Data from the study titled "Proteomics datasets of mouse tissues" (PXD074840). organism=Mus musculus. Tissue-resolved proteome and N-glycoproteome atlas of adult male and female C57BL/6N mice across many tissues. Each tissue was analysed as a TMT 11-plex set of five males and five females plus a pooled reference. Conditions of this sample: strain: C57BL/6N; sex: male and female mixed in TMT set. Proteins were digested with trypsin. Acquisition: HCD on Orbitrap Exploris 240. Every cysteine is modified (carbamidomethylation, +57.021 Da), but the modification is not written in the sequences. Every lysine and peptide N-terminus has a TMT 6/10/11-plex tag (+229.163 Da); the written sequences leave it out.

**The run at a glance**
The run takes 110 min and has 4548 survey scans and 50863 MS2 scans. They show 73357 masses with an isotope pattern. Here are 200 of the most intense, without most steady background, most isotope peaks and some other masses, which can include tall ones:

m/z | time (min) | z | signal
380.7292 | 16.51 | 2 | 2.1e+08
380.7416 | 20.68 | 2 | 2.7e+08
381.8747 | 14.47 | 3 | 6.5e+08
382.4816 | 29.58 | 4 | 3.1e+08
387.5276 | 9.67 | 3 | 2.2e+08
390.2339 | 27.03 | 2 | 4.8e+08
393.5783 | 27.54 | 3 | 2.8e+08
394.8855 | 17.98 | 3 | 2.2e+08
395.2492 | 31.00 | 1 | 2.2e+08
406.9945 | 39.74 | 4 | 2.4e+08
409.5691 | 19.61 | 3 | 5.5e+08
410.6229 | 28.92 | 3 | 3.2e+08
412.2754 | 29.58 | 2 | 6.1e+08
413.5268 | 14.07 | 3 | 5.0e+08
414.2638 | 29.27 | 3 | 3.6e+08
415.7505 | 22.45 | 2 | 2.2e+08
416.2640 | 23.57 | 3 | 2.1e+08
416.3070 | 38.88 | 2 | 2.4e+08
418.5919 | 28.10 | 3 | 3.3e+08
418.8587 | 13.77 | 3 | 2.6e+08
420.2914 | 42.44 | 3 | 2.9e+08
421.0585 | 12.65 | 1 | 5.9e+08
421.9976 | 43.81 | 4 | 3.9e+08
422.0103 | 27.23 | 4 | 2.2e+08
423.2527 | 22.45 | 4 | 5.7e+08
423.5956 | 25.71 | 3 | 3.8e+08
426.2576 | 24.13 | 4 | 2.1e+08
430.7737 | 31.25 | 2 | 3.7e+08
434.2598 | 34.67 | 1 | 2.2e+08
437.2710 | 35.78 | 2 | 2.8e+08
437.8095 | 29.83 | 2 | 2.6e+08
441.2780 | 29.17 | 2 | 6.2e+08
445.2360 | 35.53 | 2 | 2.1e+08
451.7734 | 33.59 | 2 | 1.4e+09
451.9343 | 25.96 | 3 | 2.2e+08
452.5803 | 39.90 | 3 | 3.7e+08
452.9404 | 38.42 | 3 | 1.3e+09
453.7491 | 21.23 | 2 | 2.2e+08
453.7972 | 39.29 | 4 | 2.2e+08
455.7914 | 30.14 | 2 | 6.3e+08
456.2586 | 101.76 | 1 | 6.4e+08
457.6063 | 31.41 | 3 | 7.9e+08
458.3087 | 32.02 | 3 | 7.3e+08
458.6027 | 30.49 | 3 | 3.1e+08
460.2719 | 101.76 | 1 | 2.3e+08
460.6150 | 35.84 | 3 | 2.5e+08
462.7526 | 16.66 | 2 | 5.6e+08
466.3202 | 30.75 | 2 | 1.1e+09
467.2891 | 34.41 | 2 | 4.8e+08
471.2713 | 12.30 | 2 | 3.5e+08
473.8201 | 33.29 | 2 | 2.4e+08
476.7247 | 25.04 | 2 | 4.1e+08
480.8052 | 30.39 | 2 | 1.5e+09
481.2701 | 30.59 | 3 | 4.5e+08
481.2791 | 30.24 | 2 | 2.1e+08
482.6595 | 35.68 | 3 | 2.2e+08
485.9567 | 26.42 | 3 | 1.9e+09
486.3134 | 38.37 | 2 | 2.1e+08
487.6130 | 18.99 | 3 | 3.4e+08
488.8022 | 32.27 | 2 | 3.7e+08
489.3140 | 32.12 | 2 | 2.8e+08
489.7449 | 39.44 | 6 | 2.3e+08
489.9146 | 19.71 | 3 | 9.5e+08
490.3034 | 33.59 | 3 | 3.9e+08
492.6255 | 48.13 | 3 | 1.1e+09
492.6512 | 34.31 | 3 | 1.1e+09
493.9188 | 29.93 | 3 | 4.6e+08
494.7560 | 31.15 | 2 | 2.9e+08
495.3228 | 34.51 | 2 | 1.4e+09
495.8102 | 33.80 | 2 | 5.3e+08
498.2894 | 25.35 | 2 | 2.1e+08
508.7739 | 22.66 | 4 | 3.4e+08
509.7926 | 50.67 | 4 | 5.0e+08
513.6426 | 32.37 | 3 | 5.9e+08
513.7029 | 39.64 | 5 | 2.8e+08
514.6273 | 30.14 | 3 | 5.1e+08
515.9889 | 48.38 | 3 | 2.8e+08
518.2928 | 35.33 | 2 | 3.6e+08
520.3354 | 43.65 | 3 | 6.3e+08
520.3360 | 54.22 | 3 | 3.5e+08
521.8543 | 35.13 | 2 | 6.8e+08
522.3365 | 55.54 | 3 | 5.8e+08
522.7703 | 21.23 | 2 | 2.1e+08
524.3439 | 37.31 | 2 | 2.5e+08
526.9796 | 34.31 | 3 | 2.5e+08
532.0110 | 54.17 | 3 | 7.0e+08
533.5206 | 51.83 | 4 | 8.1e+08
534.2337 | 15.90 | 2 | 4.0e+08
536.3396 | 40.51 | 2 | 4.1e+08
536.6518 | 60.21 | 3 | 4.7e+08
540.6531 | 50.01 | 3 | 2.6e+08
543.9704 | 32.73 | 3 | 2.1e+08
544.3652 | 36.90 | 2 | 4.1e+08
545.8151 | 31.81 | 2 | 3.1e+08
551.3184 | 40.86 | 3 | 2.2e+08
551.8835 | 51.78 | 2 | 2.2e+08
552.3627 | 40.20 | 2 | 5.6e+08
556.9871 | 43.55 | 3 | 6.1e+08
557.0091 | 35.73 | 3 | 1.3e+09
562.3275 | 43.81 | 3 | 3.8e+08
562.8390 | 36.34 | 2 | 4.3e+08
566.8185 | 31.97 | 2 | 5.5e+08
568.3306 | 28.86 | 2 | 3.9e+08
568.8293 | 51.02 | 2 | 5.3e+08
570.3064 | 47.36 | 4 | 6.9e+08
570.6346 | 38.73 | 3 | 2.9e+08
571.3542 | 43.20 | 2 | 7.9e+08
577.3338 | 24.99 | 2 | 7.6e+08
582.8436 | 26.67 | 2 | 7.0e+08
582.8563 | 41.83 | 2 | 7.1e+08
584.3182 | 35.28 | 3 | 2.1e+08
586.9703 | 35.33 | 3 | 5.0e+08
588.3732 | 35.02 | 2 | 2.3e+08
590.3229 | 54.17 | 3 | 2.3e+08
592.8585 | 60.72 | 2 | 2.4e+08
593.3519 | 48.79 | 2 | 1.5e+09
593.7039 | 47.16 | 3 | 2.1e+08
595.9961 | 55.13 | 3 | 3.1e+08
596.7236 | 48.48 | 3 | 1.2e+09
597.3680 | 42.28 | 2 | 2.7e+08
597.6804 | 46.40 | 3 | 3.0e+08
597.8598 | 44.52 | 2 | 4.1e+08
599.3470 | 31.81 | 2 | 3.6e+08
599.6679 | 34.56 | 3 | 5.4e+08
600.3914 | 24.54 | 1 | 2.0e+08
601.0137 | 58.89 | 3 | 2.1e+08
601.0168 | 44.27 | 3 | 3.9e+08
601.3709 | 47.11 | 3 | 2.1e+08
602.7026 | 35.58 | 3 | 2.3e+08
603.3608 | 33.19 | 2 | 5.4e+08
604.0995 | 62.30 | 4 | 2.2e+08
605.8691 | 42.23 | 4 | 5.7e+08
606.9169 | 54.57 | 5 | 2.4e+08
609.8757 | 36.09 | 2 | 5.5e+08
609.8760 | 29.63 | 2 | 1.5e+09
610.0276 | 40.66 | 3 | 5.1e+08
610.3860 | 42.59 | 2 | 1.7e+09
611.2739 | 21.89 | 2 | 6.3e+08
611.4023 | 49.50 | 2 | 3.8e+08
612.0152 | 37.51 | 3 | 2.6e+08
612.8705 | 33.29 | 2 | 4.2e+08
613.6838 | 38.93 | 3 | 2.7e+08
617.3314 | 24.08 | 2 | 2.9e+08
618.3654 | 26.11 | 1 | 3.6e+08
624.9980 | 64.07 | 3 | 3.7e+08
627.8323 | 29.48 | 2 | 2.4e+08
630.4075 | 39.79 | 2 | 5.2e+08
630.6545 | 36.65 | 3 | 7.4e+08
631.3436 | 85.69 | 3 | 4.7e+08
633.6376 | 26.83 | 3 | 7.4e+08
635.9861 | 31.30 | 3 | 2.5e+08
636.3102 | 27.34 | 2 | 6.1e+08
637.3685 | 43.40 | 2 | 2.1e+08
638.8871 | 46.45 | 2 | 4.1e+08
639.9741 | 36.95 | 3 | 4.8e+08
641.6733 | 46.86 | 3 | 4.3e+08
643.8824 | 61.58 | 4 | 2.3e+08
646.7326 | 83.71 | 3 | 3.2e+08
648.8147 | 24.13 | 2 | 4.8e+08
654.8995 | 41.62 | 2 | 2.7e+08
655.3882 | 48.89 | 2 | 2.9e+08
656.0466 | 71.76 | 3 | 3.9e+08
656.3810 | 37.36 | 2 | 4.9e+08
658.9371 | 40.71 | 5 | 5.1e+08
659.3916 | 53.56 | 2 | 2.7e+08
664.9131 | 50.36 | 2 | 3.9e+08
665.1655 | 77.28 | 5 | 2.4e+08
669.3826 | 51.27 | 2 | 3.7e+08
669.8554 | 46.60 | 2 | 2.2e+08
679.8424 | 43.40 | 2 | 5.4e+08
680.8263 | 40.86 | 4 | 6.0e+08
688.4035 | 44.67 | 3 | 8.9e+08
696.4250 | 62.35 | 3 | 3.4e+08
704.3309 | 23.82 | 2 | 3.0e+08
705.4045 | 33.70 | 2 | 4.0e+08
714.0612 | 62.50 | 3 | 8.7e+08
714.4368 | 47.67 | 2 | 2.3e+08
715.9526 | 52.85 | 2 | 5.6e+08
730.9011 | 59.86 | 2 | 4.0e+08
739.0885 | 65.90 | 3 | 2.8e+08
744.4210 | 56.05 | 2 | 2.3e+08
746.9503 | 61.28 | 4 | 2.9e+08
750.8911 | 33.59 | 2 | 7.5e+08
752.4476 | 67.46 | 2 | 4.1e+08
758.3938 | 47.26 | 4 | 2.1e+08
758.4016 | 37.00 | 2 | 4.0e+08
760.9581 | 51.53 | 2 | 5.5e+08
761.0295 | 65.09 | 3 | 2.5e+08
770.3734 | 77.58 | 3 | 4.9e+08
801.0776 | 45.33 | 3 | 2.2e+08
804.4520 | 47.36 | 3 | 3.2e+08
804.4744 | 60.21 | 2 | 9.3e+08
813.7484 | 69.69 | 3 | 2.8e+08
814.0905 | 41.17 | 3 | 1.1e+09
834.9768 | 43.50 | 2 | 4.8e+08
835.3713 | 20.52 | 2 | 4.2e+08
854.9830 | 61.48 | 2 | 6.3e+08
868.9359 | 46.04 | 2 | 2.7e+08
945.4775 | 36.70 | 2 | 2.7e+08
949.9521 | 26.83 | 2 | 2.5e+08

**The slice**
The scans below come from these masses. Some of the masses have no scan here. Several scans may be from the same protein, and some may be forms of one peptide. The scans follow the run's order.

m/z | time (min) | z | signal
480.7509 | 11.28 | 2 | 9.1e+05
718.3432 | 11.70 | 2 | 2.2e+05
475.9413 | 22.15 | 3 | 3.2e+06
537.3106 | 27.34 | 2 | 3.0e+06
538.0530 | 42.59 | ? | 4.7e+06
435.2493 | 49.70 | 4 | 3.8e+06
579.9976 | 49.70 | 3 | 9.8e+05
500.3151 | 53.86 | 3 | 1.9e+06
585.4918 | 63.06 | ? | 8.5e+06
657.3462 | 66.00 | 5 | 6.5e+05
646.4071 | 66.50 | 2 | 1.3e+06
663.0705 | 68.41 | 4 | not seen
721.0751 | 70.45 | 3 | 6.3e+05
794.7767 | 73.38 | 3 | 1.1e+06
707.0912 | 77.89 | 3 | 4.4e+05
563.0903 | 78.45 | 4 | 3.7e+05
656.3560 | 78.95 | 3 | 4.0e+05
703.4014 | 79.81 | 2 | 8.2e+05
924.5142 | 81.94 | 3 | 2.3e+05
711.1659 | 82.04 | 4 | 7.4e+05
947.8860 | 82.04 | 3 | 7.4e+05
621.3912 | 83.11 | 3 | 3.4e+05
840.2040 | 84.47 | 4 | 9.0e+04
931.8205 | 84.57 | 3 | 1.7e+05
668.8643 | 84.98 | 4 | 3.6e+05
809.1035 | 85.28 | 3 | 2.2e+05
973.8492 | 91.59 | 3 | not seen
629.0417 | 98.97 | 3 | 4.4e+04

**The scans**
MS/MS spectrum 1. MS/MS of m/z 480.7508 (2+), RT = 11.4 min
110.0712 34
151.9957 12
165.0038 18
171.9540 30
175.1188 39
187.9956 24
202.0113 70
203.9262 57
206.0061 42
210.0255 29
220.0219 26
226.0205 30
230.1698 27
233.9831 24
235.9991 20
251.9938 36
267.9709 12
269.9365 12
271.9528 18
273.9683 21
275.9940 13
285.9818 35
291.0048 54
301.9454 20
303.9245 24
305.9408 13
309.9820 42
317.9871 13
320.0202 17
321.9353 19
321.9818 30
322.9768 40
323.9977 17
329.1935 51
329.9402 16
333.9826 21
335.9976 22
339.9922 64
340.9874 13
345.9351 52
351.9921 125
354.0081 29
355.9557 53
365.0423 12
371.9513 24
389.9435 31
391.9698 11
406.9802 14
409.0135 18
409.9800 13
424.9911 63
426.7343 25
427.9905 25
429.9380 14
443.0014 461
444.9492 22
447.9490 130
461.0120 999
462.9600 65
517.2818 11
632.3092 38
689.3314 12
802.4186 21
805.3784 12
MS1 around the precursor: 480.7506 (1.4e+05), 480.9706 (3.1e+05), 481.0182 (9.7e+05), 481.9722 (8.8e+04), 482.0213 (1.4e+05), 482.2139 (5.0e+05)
Leading candidate: SAEDGPR (prob. 90%)
Explained peaks: 329.1935 is y3; 175.1188 is y1; 632.3092 is b4; 230.1698 is intact tag; 689.3314 is b5; 517.2818 is b3

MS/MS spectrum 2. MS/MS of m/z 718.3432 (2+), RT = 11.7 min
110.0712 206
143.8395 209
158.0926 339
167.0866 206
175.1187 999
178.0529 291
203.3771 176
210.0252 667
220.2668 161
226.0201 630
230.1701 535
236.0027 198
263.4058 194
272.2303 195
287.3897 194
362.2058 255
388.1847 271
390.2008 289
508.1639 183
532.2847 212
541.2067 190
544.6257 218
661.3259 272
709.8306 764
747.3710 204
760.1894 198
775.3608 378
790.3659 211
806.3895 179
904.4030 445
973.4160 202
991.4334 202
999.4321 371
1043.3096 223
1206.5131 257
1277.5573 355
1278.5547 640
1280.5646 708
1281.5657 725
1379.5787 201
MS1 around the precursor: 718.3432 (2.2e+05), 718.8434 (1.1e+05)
Leading candidate: CQQEESQAAR (prob. 99%)
Explained peaks: 175.1187 is y1; 709.8306 is precursor-NH3 2+; 230.1701 is intact tag; 904.4030 is b5; 775.3608 is b4; 158.0926 is y1-NH3; 390.2008 is b1; 661.3259 is y6; 362.2058 is a1; 532.2847 is y5; 790.3659 is y7; 973.4160 is b6-H2O; 991.4334 is b6

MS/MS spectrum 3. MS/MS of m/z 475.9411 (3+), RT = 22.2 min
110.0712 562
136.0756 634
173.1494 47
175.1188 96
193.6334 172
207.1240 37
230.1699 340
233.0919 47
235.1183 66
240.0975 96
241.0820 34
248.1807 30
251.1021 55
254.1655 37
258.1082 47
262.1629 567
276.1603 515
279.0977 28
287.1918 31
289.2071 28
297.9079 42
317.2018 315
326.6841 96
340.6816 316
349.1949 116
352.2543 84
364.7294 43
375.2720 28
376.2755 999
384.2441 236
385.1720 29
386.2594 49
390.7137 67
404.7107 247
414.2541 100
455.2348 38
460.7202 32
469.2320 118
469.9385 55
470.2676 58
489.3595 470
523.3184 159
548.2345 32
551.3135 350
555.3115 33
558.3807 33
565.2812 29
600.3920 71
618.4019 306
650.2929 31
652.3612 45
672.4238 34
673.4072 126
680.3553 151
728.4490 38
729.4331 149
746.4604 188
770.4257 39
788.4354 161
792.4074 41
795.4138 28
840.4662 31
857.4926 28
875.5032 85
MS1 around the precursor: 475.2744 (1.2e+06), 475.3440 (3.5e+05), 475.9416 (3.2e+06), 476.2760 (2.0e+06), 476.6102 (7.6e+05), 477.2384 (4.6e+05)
Leading candidate: SPHEQEIK (prob. 99%)
Explained peaks: 376.2755 is y1; 110.0712 is imm. H; 276.1603 is b3 2+; 489.3595 is y2; 551.3135 is b3; 230.1699 is intact tag; 340.6816 is b4 2+; 317.2018 is b1; 618.4019 is y3; 404.7107 is b5 2+; 746.4604 is y4; 523.3184 is a3; 680.3553 is b4; 729.4331 is y4-NH3; 469.2320 is b6 2+; 414.2541 is b2; 240.0975 is internal-EQ-H2O; 875.5032 is y5; 600.3920 is y3-H2O; 235.1183 is internal-PH; 470.2676 is precursor-NH3 3+; 469.9385 is precursor-H2O 3+; 386.2594 is a2; 258.1082 is internal-EQ; 652.3612 is a4; 364.7294 is y4-H2O 2+; 728.4490 is y4-H2O; 207.1240 is internal-PH-CO; 555.3115 is y7 2+; 460.7202 is b6-NH3 2+; 857.4926 is y5-H2O; 289.2071 is a1

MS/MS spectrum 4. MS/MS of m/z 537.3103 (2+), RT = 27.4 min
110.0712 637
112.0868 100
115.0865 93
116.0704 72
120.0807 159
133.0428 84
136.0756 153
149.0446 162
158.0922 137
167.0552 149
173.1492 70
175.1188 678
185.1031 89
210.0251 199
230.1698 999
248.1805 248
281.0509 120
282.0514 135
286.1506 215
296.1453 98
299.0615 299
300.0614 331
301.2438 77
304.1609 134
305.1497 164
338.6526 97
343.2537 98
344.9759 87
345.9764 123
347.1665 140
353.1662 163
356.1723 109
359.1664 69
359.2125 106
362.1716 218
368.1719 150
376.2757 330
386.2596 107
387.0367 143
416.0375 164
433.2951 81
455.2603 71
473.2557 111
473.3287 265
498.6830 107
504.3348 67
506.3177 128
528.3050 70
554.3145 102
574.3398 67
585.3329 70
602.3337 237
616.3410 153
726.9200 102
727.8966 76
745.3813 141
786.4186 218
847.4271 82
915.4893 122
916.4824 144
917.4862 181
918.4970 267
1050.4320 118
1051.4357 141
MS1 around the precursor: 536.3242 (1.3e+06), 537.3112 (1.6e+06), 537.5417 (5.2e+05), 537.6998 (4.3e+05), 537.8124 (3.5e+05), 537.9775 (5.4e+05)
Leading candidate: VEGSPSLR (prob. 99%)
Explained peaks: 230.1698 is intact tag; 175.1188 is y1; 602.3337 is b4; 786.4186 is b6; 616.3410 is y6; 745.3813 is y7; 158.0922 is y1-NH3; 112.0868 is imm. R-NH3; 301.2438 is a1; 455.2603 is y4-NH3; 528.3050 is precursor-H2O 2+; 574.3398 is a4

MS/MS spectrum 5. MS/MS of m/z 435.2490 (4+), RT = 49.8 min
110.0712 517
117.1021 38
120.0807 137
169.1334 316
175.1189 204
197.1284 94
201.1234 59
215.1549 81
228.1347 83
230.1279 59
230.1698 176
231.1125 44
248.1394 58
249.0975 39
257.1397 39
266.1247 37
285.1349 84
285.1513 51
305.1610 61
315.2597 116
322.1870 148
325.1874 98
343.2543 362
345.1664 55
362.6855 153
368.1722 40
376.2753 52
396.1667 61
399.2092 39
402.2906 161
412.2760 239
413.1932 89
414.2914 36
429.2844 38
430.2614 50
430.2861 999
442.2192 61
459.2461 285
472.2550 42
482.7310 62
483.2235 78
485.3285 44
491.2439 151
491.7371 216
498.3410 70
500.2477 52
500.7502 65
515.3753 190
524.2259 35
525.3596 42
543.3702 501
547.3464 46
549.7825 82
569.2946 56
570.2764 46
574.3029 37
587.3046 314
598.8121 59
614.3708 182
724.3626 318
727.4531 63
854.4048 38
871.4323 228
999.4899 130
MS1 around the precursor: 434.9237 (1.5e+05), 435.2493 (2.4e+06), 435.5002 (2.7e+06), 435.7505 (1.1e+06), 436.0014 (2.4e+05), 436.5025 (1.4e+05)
Leading candidate: LSLPVQFHQHFR (prob. 99%)
Explained peaks: 430.2861 is b2; 110.0712 is imm. H; 543.3702 is b3; 343.2543 is b1; 724.3626 is y5; 169.1334 is internal-PV-CO; 587.3046 is y4; 459.2461 is y3; 412.2760 is b2-H2O; 871.4323 is y6; 491.7371 is y7-NH3 2+; 175.1189 is y1; 515.3753 is a3; 230.1698 is intact tag; 402.2906 is a2; 362.6855 is y5 2+; 322.1870 is y2; 120.0807 is imm. F; 999.4899 is y7; 315.2597 is a1; 325.1874 is internal-PVQ; 197.1284 is internal-PV; 413.1932 is internal-QFH; 285.1349 is internal-FH; 228.1347 is internal-VQ; 549.7825 is y8 2+; 500.7502 is y7 2+ isotope; 305.1610 is y2-NH3; 442.2192 is y3-NH3; 201.1234 is internal-SL; 230.1279 is y3 2+; 569.2946 is y4-H2O; 500.2477 is y7 2+; 570.2764 is y4-NH3; 525.3596 is b3-H2O; 472.2550 is internal-PVQF; 257.1397 is internal-FH-CO; 399.2092 is y9 3+; 854.4048 is y6-NH3; 266.1247 is internal-HQ

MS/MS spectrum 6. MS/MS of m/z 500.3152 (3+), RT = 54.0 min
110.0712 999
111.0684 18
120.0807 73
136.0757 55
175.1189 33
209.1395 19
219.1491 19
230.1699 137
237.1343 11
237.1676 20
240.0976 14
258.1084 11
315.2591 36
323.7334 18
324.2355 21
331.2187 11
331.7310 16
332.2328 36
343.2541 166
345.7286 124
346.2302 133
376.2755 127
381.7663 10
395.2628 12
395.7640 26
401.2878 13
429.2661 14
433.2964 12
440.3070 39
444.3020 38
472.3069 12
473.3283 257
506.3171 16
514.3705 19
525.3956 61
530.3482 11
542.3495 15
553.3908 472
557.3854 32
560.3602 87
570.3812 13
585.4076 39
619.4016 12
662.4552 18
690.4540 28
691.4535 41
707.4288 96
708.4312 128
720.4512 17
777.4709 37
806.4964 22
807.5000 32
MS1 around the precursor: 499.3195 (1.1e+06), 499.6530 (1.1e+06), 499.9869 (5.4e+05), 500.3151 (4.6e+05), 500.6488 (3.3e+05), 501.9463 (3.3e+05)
Leading candidate: TLLYGHAILLR (prob. 99%)
Explained peaks: 110.0712 is imm. H; 230.1699 is intact tag; 136.0757 is imm. Y; 585.4076 is y5; 444.3020 is b2; 777.4709 is b5; 175.1189 is y1; 557.3854 is b3; 514.3705 is y4; 720.4512 is b4; 401.2878 is y3; 331.2187 is b1
Probably mixed in: IPLHVFSPK (3+), giving 376.2755 is y1; 440.3070 is b2; 473.3283 is y2; 553.3908 is b3; 560.3602 is y3; 690.4540 is b4; 707.4288 is y4; 806.4964 is y5

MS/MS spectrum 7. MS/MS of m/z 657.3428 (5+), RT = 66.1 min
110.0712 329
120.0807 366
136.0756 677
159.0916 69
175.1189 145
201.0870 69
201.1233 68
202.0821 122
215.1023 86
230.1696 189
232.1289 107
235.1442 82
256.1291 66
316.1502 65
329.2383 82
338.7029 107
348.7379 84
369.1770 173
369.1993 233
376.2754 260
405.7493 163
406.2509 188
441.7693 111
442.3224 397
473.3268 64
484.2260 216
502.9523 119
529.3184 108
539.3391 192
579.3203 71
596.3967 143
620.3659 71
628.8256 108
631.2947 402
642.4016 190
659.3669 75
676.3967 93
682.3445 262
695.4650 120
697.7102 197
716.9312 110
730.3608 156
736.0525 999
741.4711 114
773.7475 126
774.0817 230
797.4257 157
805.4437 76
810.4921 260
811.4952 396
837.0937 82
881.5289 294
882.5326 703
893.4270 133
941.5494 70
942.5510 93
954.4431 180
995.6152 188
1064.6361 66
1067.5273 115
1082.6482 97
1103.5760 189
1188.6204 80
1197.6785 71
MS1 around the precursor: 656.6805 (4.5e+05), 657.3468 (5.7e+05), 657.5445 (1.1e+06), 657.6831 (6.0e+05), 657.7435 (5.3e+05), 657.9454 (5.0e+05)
Leading candidate: VGWARPELRPDVELGADDLAYVFN(+0.98)GHR (prob. 90%)
Explained peaks: 736.0525 is b18 3+; 136.0756 is imm. Y; 631.2947 is y5; 120.0807 is imm. F; 110.0712 is imm. H; 369.1993 is y3; 774.0817 is b19 3+ isotope; 484.2260 is y4; 697.7102 is b17 3+; 1103.5760 is b18 2+; 230.1696 is intact tag; 797.4257 is b20 3+; 730.3608 is y6; 175.1189 is y1; 893.4270 is y7; 773.7475 is b19 3+; 502.9523 is b11 3+; 215.1023 is internal-DV; 329.2383 is b1; 659.3669 is b16 3+; 159.0916 is imm. W; 316.1502 is y5 2+

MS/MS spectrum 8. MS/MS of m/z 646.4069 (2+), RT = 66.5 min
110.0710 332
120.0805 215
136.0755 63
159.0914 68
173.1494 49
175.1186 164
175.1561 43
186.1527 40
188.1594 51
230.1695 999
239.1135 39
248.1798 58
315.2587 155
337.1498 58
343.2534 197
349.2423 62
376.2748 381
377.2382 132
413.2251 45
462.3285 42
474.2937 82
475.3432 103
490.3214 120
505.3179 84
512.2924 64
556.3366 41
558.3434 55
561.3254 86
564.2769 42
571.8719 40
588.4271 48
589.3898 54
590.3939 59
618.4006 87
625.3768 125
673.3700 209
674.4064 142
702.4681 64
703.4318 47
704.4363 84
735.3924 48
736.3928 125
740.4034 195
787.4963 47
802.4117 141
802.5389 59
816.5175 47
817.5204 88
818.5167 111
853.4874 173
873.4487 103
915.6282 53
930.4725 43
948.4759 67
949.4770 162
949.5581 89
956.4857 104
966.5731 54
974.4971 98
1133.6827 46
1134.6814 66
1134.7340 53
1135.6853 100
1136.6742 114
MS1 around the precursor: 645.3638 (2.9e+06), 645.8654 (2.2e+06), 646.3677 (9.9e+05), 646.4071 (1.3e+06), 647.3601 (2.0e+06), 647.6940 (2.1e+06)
Leading candidate: LMSLLEK (prob. 99%)
Explained peaks: 230.1695 is intact tag; 376.2748 is y1; 343.2534 is b1; 315.2587 is a1; 674.4064 is b4; 818.5167 is y5; 949.5581 is y6; 618.4006 is y3; 561.3254 is b3; 505.3179 is y2; 474.2937 is b2; 787.4963 is b5
Probably mixed in: GIGTDEATIIDIVTHR (3+), giving 175.1186 is y1; 413.2251 is y3; 512.2924 is y4; 558.3434 is b4; 625.3768 is y5; 673.3700 is b5; 740.4034 is y6; 802.4117 is b6; 853.4874 is y7; 873.4487 is b7; 966.5731 is y8; 974.4971 is b8

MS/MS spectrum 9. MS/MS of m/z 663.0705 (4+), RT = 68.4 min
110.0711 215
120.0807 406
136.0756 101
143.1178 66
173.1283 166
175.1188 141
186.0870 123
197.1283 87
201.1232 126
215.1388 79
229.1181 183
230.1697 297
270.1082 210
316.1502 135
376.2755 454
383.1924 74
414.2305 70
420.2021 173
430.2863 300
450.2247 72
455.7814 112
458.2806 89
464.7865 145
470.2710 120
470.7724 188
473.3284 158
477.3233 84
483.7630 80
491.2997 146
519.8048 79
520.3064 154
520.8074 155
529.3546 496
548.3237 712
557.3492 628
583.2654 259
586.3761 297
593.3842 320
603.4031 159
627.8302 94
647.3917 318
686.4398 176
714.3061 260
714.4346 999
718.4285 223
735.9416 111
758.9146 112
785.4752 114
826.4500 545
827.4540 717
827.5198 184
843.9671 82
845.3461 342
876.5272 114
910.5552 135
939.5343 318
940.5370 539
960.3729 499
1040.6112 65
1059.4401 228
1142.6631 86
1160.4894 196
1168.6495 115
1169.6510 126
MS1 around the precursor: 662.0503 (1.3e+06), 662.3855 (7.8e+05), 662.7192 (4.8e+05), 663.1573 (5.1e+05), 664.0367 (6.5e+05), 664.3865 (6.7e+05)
Leading candidate: LQMCHLLEYFCDQELQHR (prob. 60%)
Explained peaks: 120.0807 is imm. F; 230.1697 is intact tag; 110.0711 is imm. H; 175.1188 is y1; 136.0756 is imm. Y; 627.8302 is b8 2+; 450.2247 is b5 2+
Probably mixed in: TVVGQITVDMMYGGMR (3+), giving 420.2021 is y4; 430.2863 is b2; 529.3546 is b3; 583.2654 is y5; 586.3761 is b4; 714.3061 is y6; 714.4346 is b5; 827.5198 is b6; 845.3461 is y7; 960.3729 is y8; 1059.4401 is y9; 1142.6631 is b9; 1160.4894 is y10

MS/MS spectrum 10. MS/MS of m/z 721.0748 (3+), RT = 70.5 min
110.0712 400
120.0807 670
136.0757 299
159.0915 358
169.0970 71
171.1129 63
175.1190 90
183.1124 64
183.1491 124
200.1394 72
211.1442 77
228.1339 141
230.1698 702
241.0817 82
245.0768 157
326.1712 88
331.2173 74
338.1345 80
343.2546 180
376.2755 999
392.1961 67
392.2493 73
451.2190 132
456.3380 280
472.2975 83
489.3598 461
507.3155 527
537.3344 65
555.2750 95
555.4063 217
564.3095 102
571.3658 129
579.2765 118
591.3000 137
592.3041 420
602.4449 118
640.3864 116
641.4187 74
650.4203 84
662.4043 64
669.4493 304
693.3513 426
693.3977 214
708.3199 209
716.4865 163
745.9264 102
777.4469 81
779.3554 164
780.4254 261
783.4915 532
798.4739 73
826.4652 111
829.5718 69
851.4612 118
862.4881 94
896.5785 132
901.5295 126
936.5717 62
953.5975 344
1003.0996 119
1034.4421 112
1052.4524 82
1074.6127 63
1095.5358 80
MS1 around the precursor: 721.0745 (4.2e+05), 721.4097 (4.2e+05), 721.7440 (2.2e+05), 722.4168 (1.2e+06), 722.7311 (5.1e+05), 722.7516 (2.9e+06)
Leading candidate: IIVNNLGIDEASWMK (prob. 99%)
Explained peaks: 376.2755 is y1; 230.1698 is intact tag; 783.4915 is b5; 507.3155 is y2; 159.0915 is imm. W; 953.5975 is b7; 669.4493 is b4; 456.3380 is b2; 780.4254 is y4; 555.4063 is b3; 693.3977 is y3; 343.2546 is b1; 896.5785 is b6; 851.4612 is y5; 1095.5358 is y7; 936.5717 is b7-NH3

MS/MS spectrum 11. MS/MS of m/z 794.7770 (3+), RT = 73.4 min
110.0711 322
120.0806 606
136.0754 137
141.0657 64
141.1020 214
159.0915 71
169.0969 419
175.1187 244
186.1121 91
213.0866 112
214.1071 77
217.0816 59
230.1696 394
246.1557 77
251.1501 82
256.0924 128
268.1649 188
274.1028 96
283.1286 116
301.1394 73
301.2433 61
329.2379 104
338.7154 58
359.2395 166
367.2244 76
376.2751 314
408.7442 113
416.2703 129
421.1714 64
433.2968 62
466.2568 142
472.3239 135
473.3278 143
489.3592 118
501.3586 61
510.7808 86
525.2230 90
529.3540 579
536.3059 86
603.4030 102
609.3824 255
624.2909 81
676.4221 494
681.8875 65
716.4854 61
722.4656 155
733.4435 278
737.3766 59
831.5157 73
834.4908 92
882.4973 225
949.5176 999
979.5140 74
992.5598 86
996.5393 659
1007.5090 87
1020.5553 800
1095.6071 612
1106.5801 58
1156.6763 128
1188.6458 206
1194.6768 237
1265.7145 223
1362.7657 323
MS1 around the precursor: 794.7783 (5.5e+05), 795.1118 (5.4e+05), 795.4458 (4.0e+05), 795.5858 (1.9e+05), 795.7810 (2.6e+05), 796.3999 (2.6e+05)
Leading candidate: VSLFGTDAPAVVNCLHILAR (prob. 99%)
Explained peaks: 949.5176 is b7; 1020.5553 is b8; 996.5393 is y8; 1095.6071 is y9; 120.0806 is imm. F; 529.3540 is b3; 676.4221 is b4; 169.0969 is internal-AP; 230.1696 is intact tag; 1362.7657 is y12; 110.0711 is imm. H; 733.4435 is b5; 609.3824 is y5; 175.1187 is y1; 1194.6768 is y10; 882.4973 is y7; 1265.7145 is y11; 141.1020 is internal-AP-CO; 1188.6458 is b10; 268.1649 is internal-PAV; 359.2395 is y3; 722.4656 is y6; 472.3239 is y4; 416.2703 is b2; 256.0924 is internal-GTD-H2O; 329.2379 is b1; 274.1028 is internal-GTD; 834.4908 is b6; 525.2230 is internal-NCLH; 992.5598 is a8; 251.1501 is internal-LH; 246.1557 is y2; 979.5140 is y8-NH3; 681.8875 is y12 2+; 421.1714 is internal-FGTD; 501.3586 is a3; 301.2433 is a1; 217.0816 is internal-TD

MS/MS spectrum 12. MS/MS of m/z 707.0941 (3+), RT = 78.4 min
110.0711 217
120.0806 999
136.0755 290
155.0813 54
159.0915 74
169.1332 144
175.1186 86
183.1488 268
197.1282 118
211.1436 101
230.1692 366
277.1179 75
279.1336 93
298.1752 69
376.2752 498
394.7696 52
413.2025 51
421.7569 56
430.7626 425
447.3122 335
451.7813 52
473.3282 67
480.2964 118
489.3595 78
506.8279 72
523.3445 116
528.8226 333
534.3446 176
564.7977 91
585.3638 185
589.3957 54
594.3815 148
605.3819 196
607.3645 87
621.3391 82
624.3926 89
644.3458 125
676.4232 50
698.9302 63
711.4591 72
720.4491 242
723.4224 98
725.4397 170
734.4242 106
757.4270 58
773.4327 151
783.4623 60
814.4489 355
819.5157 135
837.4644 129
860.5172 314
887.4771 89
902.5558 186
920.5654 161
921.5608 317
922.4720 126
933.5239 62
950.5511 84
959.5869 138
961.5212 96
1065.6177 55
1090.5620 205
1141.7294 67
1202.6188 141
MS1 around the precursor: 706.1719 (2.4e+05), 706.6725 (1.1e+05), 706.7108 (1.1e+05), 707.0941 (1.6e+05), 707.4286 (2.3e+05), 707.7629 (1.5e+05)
Leading candidate: RLVFDVPILNEFAK (prob. 99%)
Explained peaks: 120.0806 is imm. F; 376.2752 is y1; 430.7626 is b5 2+; 230.1692 is intact tag; 447.3122 is y2; 528.8226 is b7 2+; 860.5172 is b5; 585.3638 is b8 2+; 594.3815 is y3; 959.5869 is b6; 837.4644 is y5; 480.2964 is b6 2+; 723.4224 is y4; 950.5511 is y6; 698.9302 is b10 2+; 933.5239 is y6-NH3; 421.7569 is b5-H2O 2+

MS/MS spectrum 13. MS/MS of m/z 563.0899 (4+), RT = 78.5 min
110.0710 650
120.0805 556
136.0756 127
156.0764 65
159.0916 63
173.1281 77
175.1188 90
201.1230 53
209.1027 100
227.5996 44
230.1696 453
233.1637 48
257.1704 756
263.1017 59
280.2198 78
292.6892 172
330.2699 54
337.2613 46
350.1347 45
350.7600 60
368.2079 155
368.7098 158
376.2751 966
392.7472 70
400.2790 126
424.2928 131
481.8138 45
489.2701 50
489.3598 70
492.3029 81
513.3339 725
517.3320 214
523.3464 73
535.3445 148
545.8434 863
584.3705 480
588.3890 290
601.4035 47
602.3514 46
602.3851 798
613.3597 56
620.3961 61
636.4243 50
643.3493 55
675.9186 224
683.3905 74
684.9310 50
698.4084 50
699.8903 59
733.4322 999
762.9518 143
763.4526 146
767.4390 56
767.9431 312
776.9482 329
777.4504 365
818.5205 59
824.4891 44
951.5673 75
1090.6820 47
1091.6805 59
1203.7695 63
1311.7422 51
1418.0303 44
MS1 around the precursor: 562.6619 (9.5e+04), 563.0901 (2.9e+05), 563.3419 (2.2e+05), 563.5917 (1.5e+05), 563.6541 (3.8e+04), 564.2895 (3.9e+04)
Leading candidate: KLFWGIFDSLAHK (prob. 99%)
Explained peaks: 733.4322 is b8 2+; 376.2751 is y1; 545.8434 is b5 2+; 602.3851 is b6 2+; 257.1704 is y2 2+; 513.3339 is y2; 110.0710 is imm. H; 120.0805 is imm. F; 584.3705 is y3; 230.1696 is intact tag; 777.4504 is b9 2+ isotope; 776.9482 is b9 2+; 767.9431 is b9-H2O 2+; 675.9186 is b7 2+; 517.3320 is b4 2+; 292.6892 is y3 2+; 424.2928 is b3 2+; 209.1027 is internal-AH; 173.1281 is internal-SL-CO; 392.7472 is y5 2+; 159.0916 is imm. W; 1203.7695 is b6; 350.7600 is b2 2+; 263.1017 is internal-FD; 1091.6805 is b5 isotope; 201.1230 is internal-SL; 1090.6820 is b5; 350.1347 is internal-FDS; 824.4891 is b10-H2O 2+

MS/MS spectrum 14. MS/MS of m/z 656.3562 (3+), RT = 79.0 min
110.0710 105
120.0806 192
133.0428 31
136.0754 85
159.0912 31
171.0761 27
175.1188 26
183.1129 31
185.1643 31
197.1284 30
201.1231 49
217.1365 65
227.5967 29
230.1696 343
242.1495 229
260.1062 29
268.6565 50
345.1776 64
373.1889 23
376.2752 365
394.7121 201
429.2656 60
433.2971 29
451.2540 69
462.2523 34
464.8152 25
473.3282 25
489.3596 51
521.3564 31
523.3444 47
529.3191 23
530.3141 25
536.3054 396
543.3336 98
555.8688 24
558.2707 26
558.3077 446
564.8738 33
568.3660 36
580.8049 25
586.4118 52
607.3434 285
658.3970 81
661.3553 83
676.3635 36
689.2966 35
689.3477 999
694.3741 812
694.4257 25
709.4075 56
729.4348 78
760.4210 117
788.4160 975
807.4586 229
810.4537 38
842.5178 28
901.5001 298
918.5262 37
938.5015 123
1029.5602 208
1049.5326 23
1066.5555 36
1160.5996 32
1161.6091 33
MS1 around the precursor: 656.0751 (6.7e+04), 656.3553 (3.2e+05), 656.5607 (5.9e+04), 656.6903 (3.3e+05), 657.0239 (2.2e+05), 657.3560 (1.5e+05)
Leading candidate: GAAEMVLQMISACK (prob. 99%)
Explained peaks: 689.3477 is b5; 788.4160 is b6; 694.3741 is y4; 558.3077 is b4; 536.3054 is y2; 376.2752 is y1; 230.1696 is intact tag; 901.5001 is b7; 607.3434 is y3; 242.1495 is internal-LQ; 807.4586 is y5; 1029.5602 is b8; 938.5015 is y6; 760.4210 is a6; 661.3553 is a5; 429.2656 is b3; 268.6565 is y2 2+; 201.1231 is internal-IS; 1066.5555 is y7; 676.3635 is y4-H2O; 1161.6091 is b9 isotope; 1160.5996 is b9; 133.0428 is imm. C(cam); 183.1129 is internal-IS-H2O; 260.1062 is internal-QM; 530.3141 is a4; 373.1889 is internal-LQM; 1049.5326 is y7-NH3

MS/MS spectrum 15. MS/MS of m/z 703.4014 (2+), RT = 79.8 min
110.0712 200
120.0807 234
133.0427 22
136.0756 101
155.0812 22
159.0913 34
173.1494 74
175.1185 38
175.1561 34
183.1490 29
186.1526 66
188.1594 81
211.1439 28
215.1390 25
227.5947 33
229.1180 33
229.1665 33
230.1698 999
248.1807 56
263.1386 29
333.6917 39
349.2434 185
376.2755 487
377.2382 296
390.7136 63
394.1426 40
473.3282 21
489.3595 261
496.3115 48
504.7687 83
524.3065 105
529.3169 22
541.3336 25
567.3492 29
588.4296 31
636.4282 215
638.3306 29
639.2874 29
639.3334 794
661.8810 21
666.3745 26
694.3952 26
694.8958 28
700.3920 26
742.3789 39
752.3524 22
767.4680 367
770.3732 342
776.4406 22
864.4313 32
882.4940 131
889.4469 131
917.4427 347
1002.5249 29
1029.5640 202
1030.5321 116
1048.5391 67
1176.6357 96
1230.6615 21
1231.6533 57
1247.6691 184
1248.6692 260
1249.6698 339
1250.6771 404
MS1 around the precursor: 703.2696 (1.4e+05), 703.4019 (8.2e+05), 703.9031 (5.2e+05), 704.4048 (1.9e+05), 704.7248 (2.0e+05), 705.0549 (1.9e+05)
Leading candidate: FFDMFLK (prob. 99%)
Explained peaks: 230.1698 is intact tag; 639.3334 is b3; 376.2755 is y1; 767.4680 is y4; 917.4427 is b5; 770.3732 is b4; 377.2382 is b1; 489.3595 is y2; 120.0807 is imm. F; 636.4282 is y3; 1029.5640 is y6; 349.2434 is a1; 889.4469 is a5; 882.4940 is y5; 1030.5321 is b6; 524.3065 is b2; 496.3115 is a2; 394.1426 is internal-FDM; 742.3789 is a4; 1002.5249 is a6; 694.8958 is precursor-H2O 2+ isotope; 694.3952 is precursor-H2O 2+

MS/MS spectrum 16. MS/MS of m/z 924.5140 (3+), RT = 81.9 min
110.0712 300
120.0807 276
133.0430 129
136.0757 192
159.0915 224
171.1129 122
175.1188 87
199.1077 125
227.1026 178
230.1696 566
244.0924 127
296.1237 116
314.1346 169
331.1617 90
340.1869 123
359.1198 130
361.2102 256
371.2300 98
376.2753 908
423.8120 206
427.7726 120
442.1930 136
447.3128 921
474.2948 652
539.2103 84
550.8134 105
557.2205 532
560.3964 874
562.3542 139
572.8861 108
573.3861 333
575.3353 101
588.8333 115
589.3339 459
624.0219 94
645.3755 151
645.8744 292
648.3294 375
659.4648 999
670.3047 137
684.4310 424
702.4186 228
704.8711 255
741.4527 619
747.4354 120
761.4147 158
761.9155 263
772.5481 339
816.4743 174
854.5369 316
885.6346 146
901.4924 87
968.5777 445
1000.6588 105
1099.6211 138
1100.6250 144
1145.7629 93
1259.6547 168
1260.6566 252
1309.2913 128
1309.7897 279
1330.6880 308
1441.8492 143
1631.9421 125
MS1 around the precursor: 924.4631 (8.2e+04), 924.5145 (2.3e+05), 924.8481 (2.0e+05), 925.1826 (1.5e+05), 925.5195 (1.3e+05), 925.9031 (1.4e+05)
Leading candidate: MLPIGLNMCAPTDQDLIVLAK (prob. 99%)
Explained peaks: 659.4648 is y4; 447.3128 is y2; 376.2753 is y1; 560.3964 is y3; 474.2948 is b2; 741.4527 is b5; 230.1696 is intact tag; 557.2205 is internal-PTDQD; 968.5777 is b7; 684.4310 is b4; 772.5481 is y5; 854.5369 is b6; 1330.6880 is b10; 361.2102 is b1; 1260.6566 is b9 isotope; 314.1346 is internal-PTD; 1259.6547 is b9; 885.6346 is y6; 1100.6250 is b8 isotope; 1441.8492 is y11; 1099.6211 is b8; 670.3047 is internal-PTDQDL; 442.1930 is internal-PTDQ; 359.1198 is internal-DQD; 133.0430 is imm. C(cam); 244.0924 is internal-DQ; 199.1077 is internal-PT; 171.1129 is internal-IG; 296.1237 is internal-PTD-H2O; 1000.6588 is y7

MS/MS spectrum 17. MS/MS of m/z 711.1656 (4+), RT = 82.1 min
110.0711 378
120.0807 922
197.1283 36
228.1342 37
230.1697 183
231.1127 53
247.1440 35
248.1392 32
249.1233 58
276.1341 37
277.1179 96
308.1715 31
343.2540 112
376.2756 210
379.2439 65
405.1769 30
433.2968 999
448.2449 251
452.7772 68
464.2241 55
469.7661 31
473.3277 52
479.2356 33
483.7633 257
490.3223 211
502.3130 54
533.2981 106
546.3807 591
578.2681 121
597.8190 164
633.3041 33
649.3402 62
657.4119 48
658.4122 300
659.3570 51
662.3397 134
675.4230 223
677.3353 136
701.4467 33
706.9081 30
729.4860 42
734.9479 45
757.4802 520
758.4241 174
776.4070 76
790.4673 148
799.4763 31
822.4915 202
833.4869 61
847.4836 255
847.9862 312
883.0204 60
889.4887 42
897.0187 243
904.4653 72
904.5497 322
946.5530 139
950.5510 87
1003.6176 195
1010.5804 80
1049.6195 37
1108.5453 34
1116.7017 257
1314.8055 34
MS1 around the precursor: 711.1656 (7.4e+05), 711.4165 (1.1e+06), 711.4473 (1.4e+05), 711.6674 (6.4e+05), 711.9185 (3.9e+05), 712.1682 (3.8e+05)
Leading candidate: LFPAVFVLPTHQNVVQFELGK (prob. 99%)
Explained peaks: 433.2968 is y2; 120.0807 is imm. F; 546.3807 is y3; 757.4802 is b5; 110.0711 is imm. H; 904.5497 is b6; 847.9862 is b13 2+ isotope; 658.4122 is b4; 1116.7017 is b8; 847.4836 is b13 2+; 897.0187 is b14 2+; 675.4230 is y4; 490.3223 is b2; 376.2756 is y1; 822.4915 is y5; 1003.6176 is b7; 230.1697 is intact tag; 790.4673 is b12 2+; 946.5530 is b15 2+; 677.3353 is internal-PTHQNV; 578.2681 is internal-PTHQN; 343.2540 is b1; 277.1179 is internal-FE; 950.5510 is y6; 1010.5804 is b16 2+; 249.1233 is internal-FE-CO; 464.2241 is internal-PTHQ; 657.4119 is y4-H2O; 729.4860 is a5; 228.1342 is internal-VQ; 276.1341 is internal-QF; 1049.6195 is y7; 247.1440 is internal-VF; 1314.8055 is b10; 479.2356 is internal-HQNV; 248.1392 is internal-QF-CO; 405.1769 is internal-QFE; 706.9081 is precursor-NH3 4+

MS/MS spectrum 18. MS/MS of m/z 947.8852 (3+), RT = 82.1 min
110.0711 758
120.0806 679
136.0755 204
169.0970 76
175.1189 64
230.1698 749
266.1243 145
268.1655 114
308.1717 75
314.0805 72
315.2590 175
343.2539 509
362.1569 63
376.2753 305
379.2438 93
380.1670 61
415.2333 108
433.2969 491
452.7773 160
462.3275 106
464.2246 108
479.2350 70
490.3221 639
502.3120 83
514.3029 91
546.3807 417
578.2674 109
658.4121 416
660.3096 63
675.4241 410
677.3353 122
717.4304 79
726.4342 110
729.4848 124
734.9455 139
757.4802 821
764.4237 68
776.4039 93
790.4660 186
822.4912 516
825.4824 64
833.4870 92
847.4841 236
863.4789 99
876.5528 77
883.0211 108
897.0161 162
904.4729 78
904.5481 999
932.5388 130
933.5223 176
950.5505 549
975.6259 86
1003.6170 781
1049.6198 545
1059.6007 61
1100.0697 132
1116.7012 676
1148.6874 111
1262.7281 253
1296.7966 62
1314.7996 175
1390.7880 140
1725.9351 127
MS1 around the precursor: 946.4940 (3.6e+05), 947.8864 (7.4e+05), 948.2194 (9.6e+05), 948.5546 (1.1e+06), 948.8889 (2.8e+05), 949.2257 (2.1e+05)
Same neutral mass as scan 17, at another charge and at about the same time. Shared peaks include that scan's b14 2+, y1, y2, y3, y4, y5, y6 and y7.
Leading candidate: LFPAVFVLPTHQNVVQFELGK (prob. 99%)
Explained peaks: 904.5481 is b6; 757.4802 is b5; 1003.6170 is b7; 110.0711 is imm. H; 230.1698 is intact tag; 120.0806 is imm. F; 1116.7012 is b8; 490.3221 is b2; 950.5505 is y6; 1049.6198 is y7; 822.4912 is y5; 343.2539 is b1; 433.2969 is y2; 546.3807 is y3; 658.4121 is b4; 675.4241 is y4; 376.2753 is y1; 1262.7281 is y9; 847.4841 is b13 2+; 790.4660 is b12 2+; 933.5223 is y6-NH3; 315.2590 is a1; 1314.7996 is b10; 897.0161 is b14 2+; 266.1243 is internal-HQ; 1390.7880 is y10; 932.5388 is y6-H2O; 1725.9351 is y13; 729.4848 is a5; 677.3353 is internal-PTHQNV; 268.1655 is internal-PAV; 1148.6874 is y8; 726.4342 is b11 2+; 578.2674 is internal-PTHQN; 415.2333 is internal-FPAV; 464.2246 is internal-PTHQ; 462.3275 is a2; 863.4789 is y13 2+; 514.3029 is internal-PAVFV; 975.6259 is a7; 717.4304 is b11-H2O 2+; 876.5528 is a6; 169.0970 is internal-PA; 479.2350 is internal-HQNV; 764.4237 is y11 2+; 1296.7966 is b10-H2O; 380.1670 is internal-HQN

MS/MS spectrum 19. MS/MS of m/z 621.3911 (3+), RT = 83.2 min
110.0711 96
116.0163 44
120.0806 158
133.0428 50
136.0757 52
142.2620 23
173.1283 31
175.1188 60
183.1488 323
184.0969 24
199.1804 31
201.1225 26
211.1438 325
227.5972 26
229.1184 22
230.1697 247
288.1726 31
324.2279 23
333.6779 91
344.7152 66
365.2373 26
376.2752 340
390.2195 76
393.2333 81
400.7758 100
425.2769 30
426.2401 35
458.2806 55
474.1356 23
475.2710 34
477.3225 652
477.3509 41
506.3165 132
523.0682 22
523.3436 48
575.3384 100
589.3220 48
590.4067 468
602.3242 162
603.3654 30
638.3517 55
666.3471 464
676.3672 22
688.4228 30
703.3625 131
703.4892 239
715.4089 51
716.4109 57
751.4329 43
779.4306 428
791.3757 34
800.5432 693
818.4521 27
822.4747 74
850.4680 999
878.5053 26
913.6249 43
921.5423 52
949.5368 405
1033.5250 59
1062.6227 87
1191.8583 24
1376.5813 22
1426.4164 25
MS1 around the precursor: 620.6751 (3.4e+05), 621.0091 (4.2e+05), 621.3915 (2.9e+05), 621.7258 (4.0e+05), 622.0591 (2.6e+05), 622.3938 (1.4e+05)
Leading candidate: YLCLAVLPLITK (prob. 99%)
Explained peaks: 850.4680 is b5; 800.5432 is y5; 477.3225 is y2; 590.4067 is y3; 666.3471 is b3; 779.4306 is b4; 949.5368 is b6; 376.2752 is y1; 211.1438 is internal-LP; 183.1488 is internal-LP-CO; 230.1697 is intact tag; 703.4892 is y4; 506.3165 is b2; 400.7758 is y5 2+; 1062.6227 is b7; 393.2333 is b1; 822.4747 is a5; 638.3517 is a3; 136.0757 is imm. Y; 921.5423 is a6; 133.0428 is imm. C(cam); 751.4329 is a4; 913.6249 is y6; 425.2769 is internal-PLIT; 365.2373 is a1; 324.2279 is internal-LPL
Probably mixed in: IDMNLTDLLGELQR (3+), giving 175.1188 is y1; 458.2806 is b2; 589.3220 is b3; 602.3242 is y5; 703.3625 is b4; 715.4089 is y6

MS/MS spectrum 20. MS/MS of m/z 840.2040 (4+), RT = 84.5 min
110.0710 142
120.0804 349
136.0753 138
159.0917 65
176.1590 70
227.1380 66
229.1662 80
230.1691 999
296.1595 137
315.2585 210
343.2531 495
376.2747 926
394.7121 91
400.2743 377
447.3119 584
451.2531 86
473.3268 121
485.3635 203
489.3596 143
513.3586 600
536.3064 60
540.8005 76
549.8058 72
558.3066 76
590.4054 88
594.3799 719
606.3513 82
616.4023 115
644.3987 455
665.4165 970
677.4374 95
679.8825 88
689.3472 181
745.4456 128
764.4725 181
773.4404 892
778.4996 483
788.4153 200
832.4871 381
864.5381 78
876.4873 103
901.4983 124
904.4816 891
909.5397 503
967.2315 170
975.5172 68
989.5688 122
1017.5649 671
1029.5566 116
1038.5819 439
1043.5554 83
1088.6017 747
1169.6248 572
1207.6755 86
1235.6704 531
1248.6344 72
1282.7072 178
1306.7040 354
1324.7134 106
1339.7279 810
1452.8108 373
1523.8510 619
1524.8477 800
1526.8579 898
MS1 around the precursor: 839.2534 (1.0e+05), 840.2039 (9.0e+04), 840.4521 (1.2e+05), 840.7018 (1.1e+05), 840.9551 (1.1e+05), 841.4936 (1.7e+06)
Compared with scan 14, the neutral mass is about 1390.74 Da heavier. The peaks in common include scan 14's b4, b5, b6, b7, b8 and y1.
Leading candidate: GAAEMVLQMISACKGETGAMVSSTLK (prob. 90%)
Explained peaks: 230.1691 is intact tag; 376.2747 is y1; 788.4153 is b6; 689.3472 is b5; 764.4725 is y5; 489.3596 is y2; 901.4983 is b7; 1029.5566 is b8; 677.4374 is y4; 590.4054 is y3; 558.3066 is b4

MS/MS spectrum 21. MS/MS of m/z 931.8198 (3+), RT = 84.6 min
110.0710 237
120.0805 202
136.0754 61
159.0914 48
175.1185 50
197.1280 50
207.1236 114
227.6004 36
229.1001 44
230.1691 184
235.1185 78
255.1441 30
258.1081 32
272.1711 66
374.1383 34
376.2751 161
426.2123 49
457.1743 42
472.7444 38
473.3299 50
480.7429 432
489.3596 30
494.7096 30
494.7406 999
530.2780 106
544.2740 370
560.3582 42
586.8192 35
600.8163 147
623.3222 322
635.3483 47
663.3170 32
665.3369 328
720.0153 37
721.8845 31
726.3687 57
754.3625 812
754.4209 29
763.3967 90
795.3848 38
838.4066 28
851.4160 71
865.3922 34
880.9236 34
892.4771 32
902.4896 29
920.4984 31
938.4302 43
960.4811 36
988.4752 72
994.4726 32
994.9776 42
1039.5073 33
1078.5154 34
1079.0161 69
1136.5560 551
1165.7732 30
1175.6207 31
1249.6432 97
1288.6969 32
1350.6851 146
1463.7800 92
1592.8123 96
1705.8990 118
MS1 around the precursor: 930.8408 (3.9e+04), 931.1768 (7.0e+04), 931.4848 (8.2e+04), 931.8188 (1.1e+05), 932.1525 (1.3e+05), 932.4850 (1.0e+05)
Leading candidate: YTEMPHVIEITLPMLCSYLPR via the M+1 peak (prob. 99%)
Explained peaks: 494.7406 is b6 2+; 754.3625 is b4; 1136.5560 is y9; 544.2740 is b7 2+; 665.3369 is b9 2+; 623.3222 is b3; 110.0710 is imm. H; 230.1691 is intact tag; 600.8163 is b8 2+; 1350.6851 is y11; 1705.8990 is y14; 207.1236 is internal-PH-CO; 1249.6432 is y10; 1592.8123 is y13; 1463.7800 is y12; 763.3967 is b11-H2O 2+; 235.1185 is internal-PH; 988.4752 is b6; 851.4160 is b5; 272.1711 is y2; 136.0754 is imm. Y; 726.3687 is a4; 175.1185 is y1; 635.3483 is y5; 229.1001 is internal-MP; 795.3848 is y6; 960.4811 is a6; 1039.5073 is y8; 721.8845 is b10 2+; 255.1441 is y2-NH3

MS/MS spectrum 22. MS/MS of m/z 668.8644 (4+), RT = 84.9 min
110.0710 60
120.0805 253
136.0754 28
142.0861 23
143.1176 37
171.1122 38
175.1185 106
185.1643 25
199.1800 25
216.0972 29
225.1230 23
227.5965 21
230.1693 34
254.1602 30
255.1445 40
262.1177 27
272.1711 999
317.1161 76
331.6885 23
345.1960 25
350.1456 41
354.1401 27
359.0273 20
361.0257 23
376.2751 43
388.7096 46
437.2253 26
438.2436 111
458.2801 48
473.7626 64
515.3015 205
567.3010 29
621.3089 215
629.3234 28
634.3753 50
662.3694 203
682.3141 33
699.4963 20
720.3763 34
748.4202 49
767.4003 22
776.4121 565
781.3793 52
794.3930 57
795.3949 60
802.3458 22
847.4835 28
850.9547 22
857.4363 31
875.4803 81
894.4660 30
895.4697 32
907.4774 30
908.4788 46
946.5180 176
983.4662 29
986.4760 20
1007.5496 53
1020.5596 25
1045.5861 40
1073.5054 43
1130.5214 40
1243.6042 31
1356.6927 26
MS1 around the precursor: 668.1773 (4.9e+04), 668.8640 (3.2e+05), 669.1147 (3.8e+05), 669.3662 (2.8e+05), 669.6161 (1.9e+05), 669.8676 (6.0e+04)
Leading candidate: DIGFNVAVLLTNLSEHVPHDPR (prob. 99%)
Explained peaks: 272.1711 is y2; 776.4121 is b5; 120.0805 is imm. F; 621.3089 is y5; 515.3015 is b3; 662.3694 is b4; 946.5180 is b7; 175.1185 is y1; 875.4803 is b6; 110.0710 is imm. H; 634.3753 is a4; 748.4202 is a5; 458.2801 is b2; 1073.5054 is y9; 350.1456 is internal-PHD; 255.1445 is y2-NH3; 1045.5861 is b8; 171.1122 is internal-IG; 143.1176 is internal-IG-CO; 230.1693 is intact tag; 720.3763 is y6; 857.4363 is y7; 254.1602 is y2-H2O; 216.0972 is internal-TN; 847.4835 is a6; 354.1401 is internal-SEH; 262.1177 is internal-FN; 345.1960 is b1; 986.4760 is y8

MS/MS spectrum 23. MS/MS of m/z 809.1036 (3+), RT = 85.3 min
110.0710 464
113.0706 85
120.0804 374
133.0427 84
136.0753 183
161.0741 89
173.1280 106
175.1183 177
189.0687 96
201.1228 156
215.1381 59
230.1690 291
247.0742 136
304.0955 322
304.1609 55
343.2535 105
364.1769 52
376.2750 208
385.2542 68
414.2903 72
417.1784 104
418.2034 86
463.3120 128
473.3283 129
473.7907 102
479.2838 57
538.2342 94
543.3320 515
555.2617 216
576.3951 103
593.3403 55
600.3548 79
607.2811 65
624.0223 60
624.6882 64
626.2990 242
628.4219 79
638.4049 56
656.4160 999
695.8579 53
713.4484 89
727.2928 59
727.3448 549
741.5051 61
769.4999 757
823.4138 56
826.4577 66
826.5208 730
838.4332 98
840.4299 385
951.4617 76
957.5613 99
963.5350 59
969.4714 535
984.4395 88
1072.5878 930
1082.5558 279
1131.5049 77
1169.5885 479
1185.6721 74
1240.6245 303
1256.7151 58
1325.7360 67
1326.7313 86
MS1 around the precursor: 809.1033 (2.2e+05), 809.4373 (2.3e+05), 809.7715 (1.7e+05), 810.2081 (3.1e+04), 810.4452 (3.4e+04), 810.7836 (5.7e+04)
Leading candidate: IAELLGMDLASLEITAHNER (prob. 99%)
Explained peaks: 656.4160 is b4; 1072.5878 is b8; 769.4999 is b5; 826.5208 is b6; 727.3448 is y6; 969.4714 is y8; 543.3320 is b3; 1169.5885 is y10; 110.0710 is imm. H; 840.4299 is y7; 304.0955 is internal-GMD; 1240.6245 is y11; 230.1690 is intact tag; 1082.5558 is y9; 626.2990 is y5; 555.2617 is y4; 175.1183 is y1; 201.1228 is internal-SL; 247.0742 is internal-MD; 173.1280 is internal-SL-CO; 343.2535 is b1; 417.1784 is internal-LGMD; 957.5613 is b7; 189.0687 is internal-GM; 538.2342 is y4-NH3; 161.0741 is internal-GM-CO; 418.2034 is y3; 1326.7313 is b11-H2O isotope; 628.4219 is a4; 951.4617 is y8-H2O; 1185.6721 is b9; 414.2903 is b2; 1325.7360 is b11-H2O; 741.5051 is a5; 215.1381 is internal-IT; 1256.7151 is b10; 638.4049 is b4-H2O; 304.1609 is y2; 364.1769 is y6 2+

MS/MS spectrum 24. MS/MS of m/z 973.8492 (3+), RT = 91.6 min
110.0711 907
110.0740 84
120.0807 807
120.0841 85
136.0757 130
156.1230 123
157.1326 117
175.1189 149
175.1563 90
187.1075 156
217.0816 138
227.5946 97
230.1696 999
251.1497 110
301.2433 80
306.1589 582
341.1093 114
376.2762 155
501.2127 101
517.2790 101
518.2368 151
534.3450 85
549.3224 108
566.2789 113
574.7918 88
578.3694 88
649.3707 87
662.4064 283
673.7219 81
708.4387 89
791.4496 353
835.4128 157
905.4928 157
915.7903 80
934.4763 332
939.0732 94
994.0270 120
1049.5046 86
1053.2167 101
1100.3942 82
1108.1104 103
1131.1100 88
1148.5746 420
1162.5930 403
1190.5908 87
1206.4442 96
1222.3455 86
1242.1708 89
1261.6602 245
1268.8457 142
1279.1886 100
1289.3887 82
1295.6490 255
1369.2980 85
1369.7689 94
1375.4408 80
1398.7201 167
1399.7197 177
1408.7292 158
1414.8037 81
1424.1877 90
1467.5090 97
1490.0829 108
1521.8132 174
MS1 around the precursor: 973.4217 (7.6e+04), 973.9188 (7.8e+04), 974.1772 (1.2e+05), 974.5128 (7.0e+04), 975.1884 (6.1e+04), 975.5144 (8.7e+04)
Leading candidate: VYGIENQDFLLHVLDVGFLPDMR (prob. 99%)
Explained peaks: 230.1696 is intact tag; 110.0711 is imm. H; 120.0807 is imm. F; 306.1589 is y2; 1148.5746 is b8; 1162.5930 is y10; 791.4496 is b5; 934.4763 is y8; 662.4064 is b4; 1295.6490 is b9; 1261.6602 is y11; 1399.7197 is y12 isotope; 1521.8132 is b11; 1398.7201 is y12; 1408.7292 is b10; 905.4928 is b6; 835.4128 is y7; 518.2368 is y4; 175.1189 is y1; 136.0757 is imm. Y; 251.1497 is internal-LH; 549.3224 is b3; 501.2127 is y4-NH3; 1049.5046 is y9; 301.2433 is a1

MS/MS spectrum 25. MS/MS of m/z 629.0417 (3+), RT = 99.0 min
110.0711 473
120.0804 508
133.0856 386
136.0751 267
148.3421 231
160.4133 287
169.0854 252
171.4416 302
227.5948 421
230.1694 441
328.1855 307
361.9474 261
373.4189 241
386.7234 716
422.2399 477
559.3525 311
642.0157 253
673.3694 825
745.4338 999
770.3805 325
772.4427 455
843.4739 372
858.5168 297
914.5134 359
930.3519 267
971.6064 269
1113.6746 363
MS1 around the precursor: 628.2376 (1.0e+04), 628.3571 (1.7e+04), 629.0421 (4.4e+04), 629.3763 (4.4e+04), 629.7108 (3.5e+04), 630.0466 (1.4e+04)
Leading candidate: EAATAVAALLWALVTR (prob. 90%)
Explained peaks: 745.4338 is y6; 673.3694 is b5; 772.4427 is b6; 230.1694 is intact tag; 843.4739 is b7; 1113.6746 is y10; 914.5134 is b8; 559.3525 is y5; 858.5168 is y7; 971.6064 is y8

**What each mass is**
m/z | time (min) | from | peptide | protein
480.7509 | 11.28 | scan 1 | SAEDGPR | Ryr1 (or a close relative)
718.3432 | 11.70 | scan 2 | CQQEESQAAR | Ryr1 (or a close relative)
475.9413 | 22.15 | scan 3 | SPHEQEIK | Ryr1
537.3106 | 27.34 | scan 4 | VEGSPSLR | Ryr1
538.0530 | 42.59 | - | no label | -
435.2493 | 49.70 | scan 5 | LSLPVQFHQHFR | Ryr1
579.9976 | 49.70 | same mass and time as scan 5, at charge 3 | LSLPVQFHQHFR | Ryr1
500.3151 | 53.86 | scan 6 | TLLYGHAILLR | Ryr1 (or a close relative)
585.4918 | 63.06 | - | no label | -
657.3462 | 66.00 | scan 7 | VGWARPELRPDVELGADDLAYVFN(+0.98)GHR | Ryr1
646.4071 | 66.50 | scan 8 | LMSLLEK | Ryr1
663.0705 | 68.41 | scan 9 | LQMCHLLEYFCDQELQHR (uncertain) | Ryr1, if the peptide is right
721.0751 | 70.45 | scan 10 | IIVNNLGIDEASWMK | Ryr1
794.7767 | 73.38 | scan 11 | VSLFGTDAPAVVNCLHILAR | Ryr1
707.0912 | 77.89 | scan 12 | RLVFDVPILNEFAK | Ryr1
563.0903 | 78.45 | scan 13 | KLFWGIFDSLAHK | Ryr1
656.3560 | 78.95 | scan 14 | GAAEMVLQMISACK | Ryr1
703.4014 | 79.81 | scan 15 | FFDMFLK | Ryr1 (or a close relative)
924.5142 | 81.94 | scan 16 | MLPIGLNMCAPTDQDLIVLAK | Ryr1
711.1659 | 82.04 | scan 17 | LFPAVFVLPTHQNVVQFELGK | Ryr1
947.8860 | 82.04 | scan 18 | LFPAVFVLPTHQNVVQFELGK | Ryr1
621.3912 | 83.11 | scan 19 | YLCLAVLPLITK | Ryr1
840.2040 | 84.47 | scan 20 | GAAEMVLQMISACKGETGAMVSSTLK | Ryr1
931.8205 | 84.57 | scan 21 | YTEMPHVIEITLPMLCSYLPR via the M+1 peak | Ryr1
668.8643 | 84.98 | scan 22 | DIGFNVAVLLTNLSEHVPHDPR | Ryr1
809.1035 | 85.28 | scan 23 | IAELLGMDLASLEITAHNER | Ryr1
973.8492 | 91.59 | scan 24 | VYGIENQDFLLHVLDVGFLPDMR | Ryr1
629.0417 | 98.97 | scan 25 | EAATAVAALLWALVTR | Ryr1

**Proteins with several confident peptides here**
- Scans 1, 2, 3, 4, 5, 6, 7, 8, 10, 11, 12, 13, 14, 15, 16, 17, 18, 19, 20, 21, 22, 23, 24 and 25: 23 peptides of Ryanodine receptor 1 (Ryr1, E9PZQ0). These scans cover residues 101-111, 394-403, 1103-1129, 1292-1303, 1549-1569, 1754-1760, 2064-2070, 2510-2532, 2554-2565, 2626-2639, 2678-2690, 2990-2997, 3055-3074, 3264-3284, 3323-3337, 3518-3538, 3564-3571, 3777-3802, 4064-4070, 4141-4162, 4324-4339 and 4735-4754 of its 5035 residues. 4 of the peptides could also come from a close relative. Scan 9 may belong here too.